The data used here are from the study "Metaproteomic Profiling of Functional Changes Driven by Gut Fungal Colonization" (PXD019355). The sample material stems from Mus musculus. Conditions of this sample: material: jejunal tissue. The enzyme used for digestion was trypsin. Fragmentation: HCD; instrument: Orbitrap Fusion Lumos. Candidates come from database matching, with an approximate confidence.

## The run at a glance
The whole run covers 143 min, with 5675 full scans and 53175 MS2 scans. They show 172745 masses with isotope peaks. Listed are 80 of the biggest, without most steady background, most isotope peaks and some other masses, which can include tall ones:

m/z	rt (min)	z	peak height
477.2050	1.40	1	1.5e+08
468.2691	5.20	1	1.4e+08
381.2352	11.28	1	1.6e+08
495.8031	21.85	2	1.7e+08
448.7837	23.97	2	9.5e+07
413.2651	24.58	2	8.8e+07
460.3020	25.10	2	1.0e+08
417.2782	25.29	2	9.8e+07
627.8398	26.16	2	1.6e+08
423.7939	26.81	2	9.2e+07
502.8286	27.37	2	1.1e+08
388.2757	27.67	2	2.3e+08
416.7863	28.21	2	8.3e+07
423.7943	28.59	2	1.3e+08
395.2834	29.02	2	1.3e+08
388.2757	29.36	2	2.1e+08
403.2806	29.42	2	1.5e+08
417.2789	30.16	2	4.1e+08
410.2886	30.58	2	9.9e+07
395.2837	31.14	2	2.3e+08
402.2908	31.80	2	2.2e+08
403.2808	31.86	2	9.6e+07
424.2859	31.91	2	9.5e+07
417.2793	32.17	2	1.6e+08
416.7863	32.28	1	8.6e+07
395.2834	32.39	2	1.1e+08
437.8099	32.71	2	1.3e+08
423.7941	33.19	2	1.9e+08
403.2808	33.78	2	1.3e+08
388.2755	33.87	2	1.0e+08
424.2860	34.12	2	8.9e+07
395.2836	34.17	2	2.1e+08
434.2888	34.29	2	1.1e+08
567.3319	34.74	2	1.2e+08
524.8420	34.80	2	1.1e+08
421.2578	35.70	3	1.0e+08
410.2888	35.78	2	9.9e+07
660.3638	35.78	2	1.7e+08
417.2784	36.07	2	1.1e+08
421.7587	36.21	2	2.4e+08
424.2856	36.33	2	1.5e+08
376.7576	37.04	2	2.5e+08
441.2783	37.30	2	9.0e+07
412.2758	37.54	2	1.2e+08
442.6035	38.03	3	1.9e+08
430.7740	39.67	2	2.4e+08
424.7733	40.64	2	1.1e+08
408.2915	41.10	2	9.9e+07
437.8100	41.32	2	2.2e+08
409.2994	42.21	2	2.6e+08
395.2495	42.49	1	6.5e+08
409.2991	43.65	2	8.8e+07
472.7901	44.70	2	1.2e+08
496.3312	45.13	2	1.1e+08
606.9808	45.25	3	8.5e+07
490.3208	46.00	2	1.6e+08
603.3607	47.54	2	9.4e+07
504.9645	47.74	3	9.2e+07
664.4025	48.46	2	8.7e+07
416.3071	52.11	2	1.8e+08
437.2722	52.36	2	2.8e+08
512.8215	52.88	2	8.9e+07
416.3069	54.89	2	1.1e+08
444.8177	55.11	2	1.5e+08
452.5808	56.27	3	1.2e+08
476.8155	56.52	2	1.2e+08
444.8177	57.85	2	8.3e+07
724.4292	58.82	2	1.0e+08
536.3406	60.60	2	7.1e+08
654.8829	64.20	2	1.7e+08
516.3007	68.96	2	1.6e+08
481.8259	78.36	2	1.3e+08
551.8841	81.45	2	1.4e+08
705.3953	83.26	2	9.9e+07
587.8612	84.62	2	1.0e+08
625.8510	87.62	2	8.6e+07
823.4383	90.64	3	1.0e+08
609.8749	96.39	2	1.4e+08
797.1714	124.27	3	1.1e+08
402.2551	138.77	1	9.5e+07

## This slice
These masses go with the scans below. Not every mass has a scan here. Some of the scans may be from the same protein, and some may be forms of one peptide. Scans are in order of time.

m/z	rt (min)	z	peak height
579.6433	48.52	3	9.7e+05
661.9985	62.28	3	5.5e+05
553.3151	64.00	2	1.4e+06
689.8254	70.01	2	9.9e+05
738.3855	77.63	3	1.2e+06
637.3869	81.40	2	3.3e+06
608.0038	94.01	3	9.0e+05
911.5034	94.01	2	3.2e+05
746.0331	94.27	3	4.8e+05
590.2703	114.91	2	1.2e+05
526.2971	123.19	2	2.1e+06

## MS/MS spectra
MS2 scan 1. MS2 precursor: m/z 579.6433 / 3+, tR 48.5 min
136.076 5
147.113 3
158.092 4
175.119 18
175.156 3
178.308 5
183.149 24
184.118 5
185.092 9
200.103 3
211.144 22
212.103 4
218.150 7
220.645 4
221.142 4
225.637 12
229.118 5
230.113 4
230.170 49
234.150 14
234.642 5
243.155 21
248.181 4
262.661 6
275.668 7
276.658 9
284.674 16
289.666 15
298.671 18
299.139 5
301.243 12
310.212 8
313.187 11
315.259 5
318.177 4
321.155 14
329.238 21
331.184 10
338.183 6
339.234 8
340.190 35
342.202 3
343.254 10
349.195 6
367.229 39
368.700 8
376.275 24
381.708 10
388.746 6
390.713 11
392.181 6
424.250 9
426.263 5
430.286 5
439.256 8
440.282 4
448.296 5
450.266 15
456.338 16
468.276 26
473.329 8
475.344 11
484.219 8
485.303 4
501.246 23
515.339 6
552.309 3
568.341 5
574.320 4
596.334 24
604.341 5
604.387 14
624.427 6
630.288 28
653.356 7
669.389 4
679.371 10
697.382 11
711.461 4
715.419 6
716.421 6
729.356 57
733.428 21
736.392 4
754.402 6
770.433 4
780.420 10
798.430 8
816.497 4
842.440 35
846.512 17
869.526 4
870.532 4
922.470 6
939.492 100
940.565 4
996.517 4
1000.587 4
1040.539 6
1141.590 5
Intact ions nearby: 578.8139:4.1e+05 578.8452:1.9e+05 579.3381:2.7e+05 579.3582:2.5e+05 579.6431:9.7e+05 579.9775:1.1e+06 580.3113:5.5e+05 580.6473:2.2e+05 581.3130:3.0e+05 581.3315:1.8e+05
Explained peaks: immonium Y (136.076), y1-NH3 (158.092), y1 (175.119), PL-CO internal (183.149), b1++ (184.118), PL internal (211.144), TQ-H2O internal (212.103), b2-H2O++ (225.637), VE internal (229.118), TQ internal (230.113), intact tag (230.170), b2++ (234.642), b3-H2O++ (289.666), b3++ (298.671), PLV internal (310.212), y2-NH3 (321.155), y2 (338.183), a1 (339.234), b4-H2O++ (340.190), LVE internal (342.202), b4++ (349.195), b1 (367.229), b5-H2O++ (390.713), VEY internal (392.181), PLVE internal (439.256), a2 (440.282), b2-H2O (450.266), b2 (468.276), y3-NH3 (484.219), y3 (501.246), a3 (568.341), b3 (596.334), y4 (630.288), a4 (669.389), b4-H2O (679.371), b4 (697.382), y5 (729.356), a5 (770.433), b5-H2O (780.420), b5 (798.430), y6 (842.440), y7-NH3 (922.470), y7 (939.492), y8 (1040.539), y9 (1141.590)
Putative peptide: [TMT6plex]-HTQTTPLVEYYR [99%]
Source protein: Adenylate kinase 2, mitochondrial (Ak2, Q9WTP6)

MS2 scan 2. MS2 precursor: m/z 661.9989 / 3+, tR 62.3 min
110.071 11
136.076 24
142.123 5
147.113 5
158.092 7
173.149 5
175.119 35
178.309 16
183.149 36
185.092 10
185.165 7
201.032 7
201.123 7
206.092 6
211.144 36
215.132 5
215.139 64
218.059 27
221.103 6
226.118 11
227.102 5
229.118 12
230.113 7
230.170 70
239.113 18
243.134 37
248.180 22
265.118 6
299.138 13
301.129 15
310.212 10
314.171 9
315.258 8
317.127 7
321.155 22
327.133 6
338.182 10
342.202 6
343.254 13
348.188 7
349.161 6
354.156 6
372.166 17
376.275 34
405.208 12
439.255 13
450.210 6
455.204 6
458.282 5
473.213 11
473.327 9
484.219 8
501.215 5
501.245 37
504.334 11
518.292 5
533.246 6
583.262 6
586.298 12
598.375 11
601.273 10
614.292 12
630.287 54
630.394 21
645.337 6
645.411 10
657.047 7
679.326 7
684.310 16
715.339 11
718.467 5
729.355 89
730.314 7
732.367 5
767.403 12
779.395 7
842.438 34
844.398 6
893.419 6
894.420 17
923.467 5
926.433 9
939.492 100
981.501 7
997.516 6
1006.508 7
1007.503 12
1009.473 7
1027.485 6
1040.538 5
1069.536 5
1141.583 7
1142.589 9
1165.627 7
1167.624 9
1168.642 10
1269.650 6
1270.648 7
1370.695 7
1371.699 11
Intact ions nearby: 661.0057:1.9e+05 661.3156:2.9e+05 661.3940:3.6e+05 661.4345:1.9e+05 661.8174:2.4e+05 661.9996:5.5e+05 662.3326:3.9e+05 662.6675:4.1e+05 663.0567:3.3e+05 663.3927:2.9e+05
Relative to scan 1, this peptide measures about 247.07 Da heavier. Recurring here: scan 1's y2, y3, y4, y5, y6, y7, y8 and y9. Moved by the same mass: that scan's b1 to 614.292 (b5 here), b2 to 715.339 (b6 here).
Explained peaks: immonium H (110.071), immonium Y (136.076), y1-NH3 (158.092), y1 (175.119), PL-CO internal (183.149), VE-CO internal (201.123), PL internal (211.144), a2 (215.139), HT-H2O internal (221.103), VE internal (229.118), TQ internal (230.113), HT internal (239.113), b2 (243.134), YY-CO internal (299.138), YH internal (301.129), PLV internal (310.212), b3 (314.171), y2-NH3 (321.155), YY internal (327.133), y2 (338.182), LVE internal (342.202), AYH internal (372.166), PLVE internal (439.255), AYHT internal (473.213), y3-NH3 (484.219), y3 (501.245), a5 (586.298), b5 (614.292), y4 (630.287), b6 (715.339), y5 (729.355), y6 (842.438), b8-H2O (926.433), y7 (939.492), b9-H2O (1027.485), y8 (1040.538), y9 (1141.583), y9 isotope (1142.589), y10 (1269.650), y10 isotope (1270.648), y11 (1370.695), y11 isotope (1371.699)
Putative peptide: LEAYHTQTTPLVEYYR [99%]
Source protein: Adenylate kinase 2, mitochondrial (Ak2, Q9WTP6)

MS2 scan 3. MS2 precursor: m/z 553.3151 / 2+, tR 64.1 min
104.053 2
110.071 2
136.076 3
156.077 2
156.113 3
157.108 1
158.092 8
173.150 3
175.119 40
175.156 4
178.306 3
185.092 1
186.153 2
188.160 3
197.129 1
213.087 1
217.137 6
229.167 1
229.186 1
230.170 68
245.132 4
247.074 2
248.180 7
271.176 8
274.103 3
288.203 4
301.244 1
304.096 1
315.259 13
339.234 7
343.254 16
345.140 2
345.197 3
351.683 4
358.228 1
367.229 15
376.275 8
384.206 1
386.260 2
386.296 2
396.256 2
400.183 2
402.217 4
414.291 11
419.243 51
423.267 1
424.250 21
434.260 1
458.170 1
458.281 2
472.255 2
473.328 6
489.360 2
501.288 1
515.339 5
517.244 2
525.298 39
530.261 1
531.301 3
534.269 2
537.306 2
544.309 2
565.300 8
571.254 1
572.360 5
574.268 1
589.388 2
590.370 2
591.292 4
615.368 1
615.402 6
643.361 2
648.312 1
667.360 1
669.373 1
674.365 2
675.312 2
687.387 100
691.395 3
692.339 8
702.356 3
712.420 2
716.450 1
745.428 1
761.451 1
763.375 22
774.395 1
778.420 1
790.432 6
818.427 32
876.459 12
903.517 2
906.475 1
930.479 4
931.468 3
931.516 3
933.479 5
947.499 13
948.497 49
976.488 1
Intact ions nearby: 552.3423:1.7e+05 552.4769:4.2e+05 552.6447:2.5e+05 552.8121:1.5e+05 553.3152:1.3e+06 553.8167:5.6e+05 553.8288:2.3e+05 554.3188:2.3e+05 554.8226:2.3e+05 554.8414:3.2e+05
Explained peaks: immonium M (104.053), y1-H2O (157.108), y1-NH3 (158.092), y1 (175.119), ML-CO internal (217.137), intact tag (230.170), ML internal (245.132), DM internal (247.074), y2-NH3 (271.176), TGD internal (274.103), y2 (288.203), GDM internal (304.096), a1 (315.259), b1 (343.254), ATGD internal (345.140), a2 (386.296), y3-NH3 (402.217), b2 (414.291), y3 (419.243), b3 (515.339), y4-NH3 (517.244), y4 (534.269), p-H2O++ (544.309), b4 (572.360), y5-NH3 (574.268), y5 (591.292), b5-H2O (669.373), y6-NH3 (675.312), b5 (687.387), y6 (692.339), y7 (763.375), a6 (790.432), b6 (818.427), a7 (903.517), b7 (931.516)
Putative peptide: [TMT6plex]-LATGDMLR [99%]
Source protein: Adenylate kinase 2, mitochondrial (Ak2, Q9WTP6)

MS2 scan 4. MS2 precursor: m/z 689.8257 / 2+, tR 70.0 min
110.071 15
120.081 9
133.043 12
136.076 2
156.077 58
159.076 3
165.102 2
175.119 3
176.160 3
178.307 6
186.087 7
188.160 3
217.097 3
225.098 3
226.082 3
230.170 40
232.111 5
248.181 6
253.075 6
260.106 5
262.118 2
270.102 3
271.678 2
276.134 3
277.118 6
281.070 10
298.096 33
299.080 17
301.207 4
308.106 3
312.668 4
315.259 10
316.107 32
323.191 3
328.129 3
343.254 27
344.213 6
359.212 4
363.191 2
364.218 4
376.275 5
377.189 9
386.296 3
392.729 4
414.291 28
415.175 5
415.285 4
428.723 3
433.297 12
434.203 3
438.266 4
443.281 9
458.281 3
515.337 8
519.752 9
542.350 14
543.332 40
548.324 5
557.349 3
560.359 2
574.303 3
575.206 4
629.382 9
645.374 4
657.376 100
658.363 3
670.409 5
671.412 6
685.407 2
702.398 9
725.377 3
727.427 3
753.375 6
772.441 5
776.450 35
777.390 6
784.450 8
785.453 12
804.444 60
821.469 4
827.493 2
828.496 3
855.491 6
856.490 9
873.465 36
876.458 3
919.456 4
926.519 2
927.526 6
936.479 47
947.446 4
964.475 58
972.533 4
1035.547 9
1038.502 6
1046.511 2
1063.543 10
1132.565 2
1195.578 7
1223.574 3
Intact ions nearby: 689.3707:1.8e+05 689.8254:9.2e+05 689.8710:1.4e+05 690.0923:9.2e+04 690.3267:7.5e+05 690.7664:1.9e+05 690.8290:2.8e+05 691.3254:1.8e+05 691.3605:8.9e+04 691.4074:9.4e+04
Explained peaks: immonium H (110.071), immonium F (120.081), immonium C(cam) (133.043), y1 (156.077), intact tag (230.170), C[Carbamidomethyl]V-CO internal (232.111), C[Carbamidomethyl]V internal (260.106), NF internal (262.118), y2-H2O (298.096), FC[Carbamidomethyl] internal (308.106), a1 (315.259), y2 (316.107), b1 (343.254), a2 (386.296), b2 (414.291), y3 (415.175), a3 (515.337), b3 (543.332), y4 (575.206), a4 (629.382), b4 (657.376), a5 (776.450), b5 (804.444), a6 (936.479), b6-NH3 (947.446), b6 (964.475), a7 (1035.547), b7-NH3 (1046.511), b7 (1063.543), a8 (1195.578), b8 (1223.574)
Putative peptide: [TMT6plex]-LAENFC[Carbamidomethyl]VC[Carbamidomethyl]H [99%]
Source protein: Adenylate kinase 2, mitochondrial (Ak2, Q9WTP6)

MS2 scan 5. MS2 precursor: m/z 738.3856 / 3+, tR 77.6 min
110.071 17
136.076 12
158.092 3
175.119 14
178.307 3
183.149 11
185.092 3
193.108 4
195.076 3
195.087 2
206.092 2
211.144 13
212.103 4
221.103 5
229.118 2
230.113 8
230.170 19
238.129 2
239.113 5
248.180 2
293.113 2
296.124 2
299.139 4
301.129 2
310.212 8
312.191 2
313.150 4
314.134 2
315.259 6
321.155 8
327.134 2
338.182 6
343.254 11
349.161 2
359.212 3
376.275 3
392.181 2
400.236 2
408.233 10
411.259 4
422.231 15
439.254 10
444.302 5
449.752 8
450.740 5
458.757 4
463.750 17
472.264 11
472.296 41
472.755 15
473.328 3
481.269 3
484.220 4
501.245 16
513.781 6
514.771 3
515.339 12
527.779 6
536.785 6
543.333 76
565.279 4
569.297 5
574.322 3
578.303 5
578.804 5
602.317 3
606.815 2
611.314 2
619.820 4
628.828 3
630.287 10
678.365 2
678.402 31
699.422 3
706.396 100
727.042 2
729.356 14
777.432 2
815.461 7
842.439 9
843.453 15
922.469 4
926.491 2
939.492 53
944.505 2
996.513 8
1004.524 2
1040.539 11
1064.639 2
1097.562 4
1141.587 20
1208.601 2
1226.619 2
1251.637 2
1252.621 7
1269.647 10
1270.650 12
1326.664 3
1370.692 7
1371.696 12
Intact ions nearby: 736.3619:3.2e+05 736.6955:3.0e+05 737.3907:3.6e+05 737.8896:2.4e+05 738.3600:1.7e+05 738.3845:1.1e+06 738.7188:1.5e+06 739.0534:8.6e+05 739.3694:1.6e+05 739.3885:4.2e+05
Against scan 2, the neutral mass is about 229.16 Da heavier. Shared peaks include scan 2's y4, y5, y6, y7, y8, y9, y10 and y11. Moved by the same mass: scan 2's b2 to 472.296, b3 to 543.333, b5 to 843.453, b6 to 944.505.
Explained peaks: immonium H (110.071), immonium Y (136.076), y1-NH3 (158.092), y1 (175.119), PL-CO internal (183.149), PL internal (211.144), TQ-H2O internal (212.103), HT-H2O internal (221.103), VE internal (229.118), TQ internal (230.113), intact tag (230.170), HT internal (239.113), EY internal (293.113), YY-CO internal (299.139), YH internal (301.129), PLV internal (310.212), TPL internal (312.191), a1 (315.259), y2-NH3 (321.155), YY internal (327.134), y2 (338.182), b1 (343.254), VEY internal (392.181), TPLV internal (411.259), b5++ (422.231), PLVE internal (439.254), a2 (444.302), b6-H2O++ (463.750), b2 (472.296), b6++ (472.755), y3-NH3 (484.220), y3 (501.245), a3 (515.339), b7-H2O++ (527.779), b7++ (536.785), b3 (543.333), b8-H2O++ (578.303), b8-H2O++ isotope (578.804), PLVEY internal (602.317), b9-H2O++ (628.828), y4 (630.287), a4 (678.402), b4 (706.396), y5 (729.356), a5 (815.461), y6 (842.439), b5 (843.453), y7-NH3 (922.469), b6-H2O (926.491), y7 (939.492), b6 (944.505), y8 (1040.539), y9 (1141.587), y10-H2O (1251.637), y10-NH3 (1252.621), y10 (1269.647), y10 isotope (1270.650), y11 (1370.692), y11 isotope (1371.696)
Putative peptide: [TMT6plex]-LEAYHTQTTPLVEYYR [99%]
Source protein: Adenylate kinase 2, mitochondrial (Ak2, Q9WTP6)

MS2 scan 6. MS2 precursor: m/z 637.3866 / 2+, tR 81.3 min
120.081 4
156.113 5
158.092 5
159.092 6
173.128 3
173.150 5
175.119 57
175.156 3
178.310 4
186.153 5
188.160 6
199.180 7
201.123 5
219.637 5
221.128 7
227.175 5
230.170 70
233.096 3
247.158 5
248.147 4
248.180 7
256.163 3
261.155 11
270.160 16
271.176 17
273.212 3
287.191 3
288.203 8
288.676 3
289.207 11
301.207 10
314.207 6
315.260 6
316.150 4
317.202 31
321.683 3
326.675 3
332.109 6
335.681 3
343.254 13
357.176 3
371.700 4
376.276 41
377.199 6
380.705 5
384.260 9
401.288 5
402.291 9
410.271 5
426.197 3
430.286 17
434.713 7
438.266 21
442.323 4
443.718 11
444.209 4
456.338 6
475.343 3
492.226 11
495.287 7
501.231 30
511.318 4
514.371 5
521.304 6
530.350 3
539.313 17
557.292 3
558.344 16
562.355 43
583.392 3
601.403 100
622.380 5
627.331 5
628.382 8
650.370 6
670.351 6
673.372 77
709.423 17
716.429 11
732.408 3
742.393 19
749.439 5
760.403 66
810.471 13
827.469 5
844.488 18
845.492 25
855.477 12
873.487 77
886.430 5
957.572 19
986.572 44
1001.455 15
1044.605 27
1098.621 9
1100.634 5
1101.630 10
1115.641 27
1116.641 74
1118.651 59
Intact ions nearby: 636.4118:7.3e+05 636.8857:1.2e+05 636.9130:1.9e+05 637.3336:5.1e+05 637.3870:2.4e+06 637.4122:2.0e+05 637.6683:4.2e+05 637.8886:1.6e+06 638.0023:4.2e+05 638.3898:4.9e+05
Explained peaks: y1-NH3 (158.092), SL-CO internal (173.128), y1 (175.119), LL-CO internal (199.180), SL internal (201.123), LL internal (227.175), intact tag (230.170), y2-NH3 (271.176), y2 (288.203), a1 (289.207), y5++ (301.207), SLL internal (314.207), DSL internal (316.150), b1 (317.202), IQD internal (357.176), y3-NH3 (384.260), y3 (401.288), a2 (402.291), b2 (430.286), IQDS internal (444.209), y4 (514.371), a3 (530.350), b3 (558.344), y5-H2O (583.392), y5 (601.403), p-H2O++ (628.382), b4 (673.372), y6 (716.429), a5 (732.408), b5-H2O (742.393), b5 (760.403), y7-NH3 (827.469), y7 (844.488), a6 (845.492), b6-H2O (855.477), b6 (873.487), y8 (957.572), b7 (986.572)
Putative peptide: [TMT6plex]-SIQDSLLIR [99%]
Source protein: Adenylate kinase 2, mitochondrial (Ak2, Q9WTP6)

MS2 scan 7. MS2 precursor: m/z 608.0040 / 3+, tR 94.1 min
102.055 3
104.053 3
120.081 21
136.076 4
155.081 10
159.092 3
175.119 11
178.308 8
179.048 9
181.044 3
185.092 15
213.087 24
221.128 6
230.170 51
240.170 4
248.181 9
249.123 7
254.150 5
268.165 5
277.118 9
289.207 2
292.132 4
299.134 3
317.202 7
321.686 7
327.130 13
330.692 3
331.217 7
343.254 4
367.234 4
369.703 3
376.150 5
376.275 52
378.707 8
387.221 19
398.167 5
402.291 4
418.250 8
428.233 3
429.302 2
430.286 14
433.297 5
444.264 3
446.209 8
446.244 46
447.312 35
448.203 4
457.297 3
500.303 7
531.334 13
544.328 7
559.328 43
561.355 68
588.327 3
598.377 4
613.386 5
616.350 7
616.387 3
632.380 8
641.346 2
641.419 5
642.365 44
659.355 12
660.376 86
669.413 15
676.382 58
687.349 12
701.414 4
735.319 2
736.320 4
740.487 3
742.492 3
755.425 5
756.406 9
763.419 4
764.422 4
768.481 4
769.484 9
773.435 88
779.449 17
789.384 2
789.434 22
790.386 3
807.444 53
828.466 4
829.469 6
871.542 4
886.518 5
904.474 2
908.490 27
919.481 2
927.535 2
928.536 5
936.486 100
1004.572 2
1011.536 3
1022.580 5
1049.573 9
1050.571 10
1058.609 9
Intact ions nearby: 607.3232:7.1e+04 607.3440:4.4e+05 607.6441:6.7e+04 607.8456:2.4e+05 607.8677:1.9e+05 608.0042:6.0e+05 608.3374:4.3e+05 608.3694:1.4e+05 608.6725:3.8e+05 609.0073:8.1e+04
Explained peaks: immonium E (102.055), immonium F (120.081), PD-CO internal (185.092), PD internal (213.087), TF-CO internal (221.128), intact tag (230.170), TF internal (249.123), FE internal (277.118), a1 (289.207), b1 (317.202), PDN internal (327.130), y1 (376.275), y5-NH3++ (378.707), y5++ (387.221), PDNA internal (398.167), a2 (418.250), b2-H2O (428.233), y2-H2O (429.302), y2-NH3 (430.286), b2 (446.244), y2 (447.312), a3 (531.334), y3-NH3 (544.328), b3 (559.328), y3 (561.355), a4 (632.380), b4-H2O (642.365), y4-NH3 (659.355), b4 (660.376), y4 (676.382), y5-H2O (755.425), y5-NH3 (756.406), y5 (773.435), a5 (779.449), b5-H2O (789.434), b5 (807.444), y6 (886.518), a6 (908.490), b6 (936.486), b7 (1049.573), b7 isotope (1050.571)
Putative peptide: [TMT6plex]-SEITFELPDNAK[TMT6plex] [99%]
Source protein: Transmembrane emp24 domain-containing protein 7 (Tmed7, D3YZZ5)

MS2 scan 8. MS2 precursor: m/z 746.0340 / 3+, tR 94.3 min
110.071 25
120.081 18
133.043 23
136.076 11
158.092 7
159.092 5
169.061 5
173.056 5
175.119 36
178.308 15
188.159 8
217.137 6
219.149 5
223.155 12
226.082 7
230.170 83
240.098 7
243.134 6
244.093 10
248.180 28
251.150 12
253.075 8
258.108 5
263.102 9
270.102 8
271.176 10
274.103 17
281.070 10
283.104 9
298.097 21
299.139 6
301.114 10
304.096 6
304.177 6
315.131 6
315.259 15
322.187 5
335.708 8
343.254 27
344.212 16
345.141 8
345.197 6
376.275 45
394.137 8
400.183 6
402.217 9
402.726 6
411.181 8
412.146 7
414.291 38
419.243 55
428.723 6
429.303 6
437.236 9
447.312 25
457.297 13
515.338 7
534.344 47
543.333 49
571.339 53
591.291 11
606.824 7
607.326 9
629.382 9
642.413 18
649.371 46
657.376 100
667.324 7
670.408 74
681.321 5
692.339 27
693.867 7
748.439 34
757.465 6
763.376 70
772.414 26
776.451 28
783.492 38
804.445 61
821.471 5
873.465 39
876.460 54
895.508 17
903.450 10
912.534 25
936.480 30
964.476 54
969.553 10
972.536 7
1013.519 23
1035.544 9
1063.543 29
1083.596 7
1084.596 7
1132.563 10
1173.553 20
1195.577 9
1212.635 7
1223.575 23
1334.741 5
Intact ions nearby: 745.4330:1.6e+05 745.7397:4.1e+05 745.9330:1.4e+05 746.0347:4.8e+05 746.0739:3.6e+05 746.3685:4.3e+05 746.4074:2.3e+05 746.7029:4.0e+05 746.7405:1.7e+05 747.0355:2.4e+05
Against scan 4, this peptide measures about 857.44 Da heavier. Recurring here: that scan's b1, b2, b3, b4, b5, b6, b7 and b8. Moved by the same mass: that scan's y1 to 1013.519 (y9 here), y2 to 1173.553 (y10 here).
Explained peaks: immonium H (110.071), immonium F (120.081), immonium C(cam) (133.043), y1-NH3 (158.092), y1 (175.119), intact tag (230.170), y2-NH3 (271.176), TGD internal (274.103), GDM internal (304.096), AEN internal (315.131), a1 (315.259), HLA internal (322.187), b1 (343.254), ATGD internal (345.141), y3-NH3 (402.217), C[Carbamidomethyl]HL internal (411.181), b2 (414.291), y3 (419.243), a3 (515.338), b3 (543.333), y5 (591.291), a4 (629.382), b4 (657.376), y6 (692.339), y7 (763.376), a5 (776.451), b5 (804.445), y8 (876.460), a6 (936.480), b6 (964.476), y9 (1013.519), a7 (1035.544), b7 (1063.543), y10 (1173.553), a8 (1195.577), b8 (1223.575)
Putative peptide: [TMT6plex]-LAENFC[Carbamidomethyl]VC[Carbamidomethyl]HLATGDMLR [99%]
Source protein: Adenylate kinase 2, mitochondrial (Ak2, Q9WTP6)

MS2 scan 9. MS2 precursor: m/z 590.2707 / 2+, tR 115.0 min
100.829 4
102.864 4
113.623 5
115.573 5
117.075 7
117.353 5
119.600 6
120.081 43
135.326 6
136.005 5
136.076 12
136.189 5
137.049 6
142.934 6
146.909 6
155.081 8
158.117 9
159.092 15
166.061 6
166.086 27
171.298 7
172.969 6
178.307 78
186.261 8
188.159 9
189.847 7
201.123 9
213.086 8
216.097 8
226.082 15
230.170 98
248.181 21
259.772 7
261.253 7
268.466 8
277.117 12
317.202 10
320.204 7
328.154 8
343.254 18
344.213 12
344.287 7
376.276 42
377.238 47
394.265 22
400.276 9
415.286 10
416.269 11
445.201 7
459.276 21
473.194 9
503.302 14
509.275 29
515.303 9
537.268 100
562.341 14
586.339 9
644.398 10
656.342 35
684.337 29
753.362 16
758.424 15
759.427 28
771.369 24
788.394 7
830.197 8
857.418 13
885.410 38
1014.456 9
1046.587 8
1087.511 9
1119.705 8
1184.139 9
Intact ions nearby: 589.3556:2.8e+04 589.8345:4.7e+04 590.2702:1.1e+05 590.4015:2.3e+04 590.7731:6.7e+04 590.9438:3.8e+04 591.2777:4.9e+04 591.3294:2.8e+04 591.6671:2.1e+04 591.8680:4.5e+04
Explained peaks: immonium F (120.081), y1 (166.086), intact tag (230.170), y2-H2O (277.117), b1 (377.238), a2 (509.275), b2 (537.268), a3 (656.342), b3 (684.337), b4-H2O (753.362), b4 (771.369), a5 (857.418), b5 (885.410), b6 (1014.456)
Putative peptide: [TMT6plex]-FC[Carbamidomethyl]FSNEF [98%]
Source protein: Transmembrane emp24 domain-containing protein 7 (Tmed7, D3YZZ5)

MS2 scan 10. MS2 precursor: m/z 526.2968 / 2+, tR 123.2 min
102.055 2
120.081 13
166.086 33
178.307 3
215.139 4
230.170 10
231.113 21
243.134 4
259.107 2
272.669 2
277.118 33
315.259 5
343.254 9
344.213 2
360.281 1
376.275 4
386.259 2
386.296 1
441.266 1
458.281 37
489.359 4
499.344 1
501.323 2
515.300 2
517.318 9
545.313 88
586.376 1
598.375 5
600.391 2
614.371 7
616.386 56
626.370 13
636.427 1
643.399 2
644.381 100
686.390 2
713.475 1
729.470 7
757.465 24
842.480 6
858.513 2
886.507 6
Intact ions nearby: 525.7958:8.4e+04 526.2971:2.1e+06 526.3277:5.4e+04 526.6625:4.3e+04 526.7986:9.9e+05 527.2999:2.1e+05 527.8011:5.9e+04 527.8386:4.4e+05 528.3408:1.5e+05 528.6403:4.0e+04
Explained peaks: immonium E (102.055), immonium F (120.081), y1 (166.086), IE-CO internal (215.139), intact tag (230.170), IE internal (243.134), y2-H2O (277.118), a1 (315.259), b1 (343.254), b2 (458.281), a3 (517.318), b3 (545.313), a4 (616.386), b4-H2O (626.370), b4 (644.381), a5 (729.470), b5 (757.465), a6 (858.513), b6 (886.507)
Putative peptide: [TMT6plex]-LDSVIEF [99%]
Source protein: Adenylate kinase 2, mitochondrial (Ak2, Q9WTP6)

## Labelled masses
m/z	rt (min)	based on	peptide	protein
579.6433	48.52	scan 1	[TMT6plex]-HTQTTPLVEYYR	Ak2
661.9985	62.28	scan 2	LEAYHTQTTPLVEYYR	Ak2
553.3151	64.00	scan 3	[TMT6plex]-LATGDMLR	Ak2
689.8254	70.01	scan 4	[TMT6plex]-LAENFC[Carbamidomethyl]VC[Carbamidomethyl]H	Ak2
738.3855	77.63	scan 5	[TMT6plex]-LEAYHTQTTPLVEYYR	Ak2
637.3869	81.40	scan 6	[TMT6plex]-SIQDSLLIR	Ak2
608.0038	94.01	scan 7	[TMT6plex]-SEITFELPDNAK[TMT6plex]	Tmed7
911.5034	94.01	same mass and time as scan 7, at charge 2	[TMT6plex]-SEITFELPDNAK[TMT6plex]	Tmed7
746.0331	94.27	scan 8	[TMT6plex]-LAENFC[Carbamidomethyl]VC[Carbamidomethyl]HLATGDMLR	Ak2
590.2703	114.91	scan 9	[TMT6plex]-FC[Carbamidomethyl]FSNEF	Tmed7
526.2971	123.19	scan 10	[TMT6plex]-LDSVIEF	Ak2

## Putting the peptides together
- Scans 1, 2, 3, 4, 5, 6, 8 and 10: 7 peptides of Adenylate kinase 2, mitochondrial (Ak2, Q9WTP6). These scans cover residues 35-51, 122-137 and 187-202 of its 239 residues.
- Scans 7 and 9: 2 peptides of Transmembrane emp24 domain-containing protein 7 (Tmed7, D3YZZ5). These scans cover residues 35-46 and 108-114 of its 224 residues.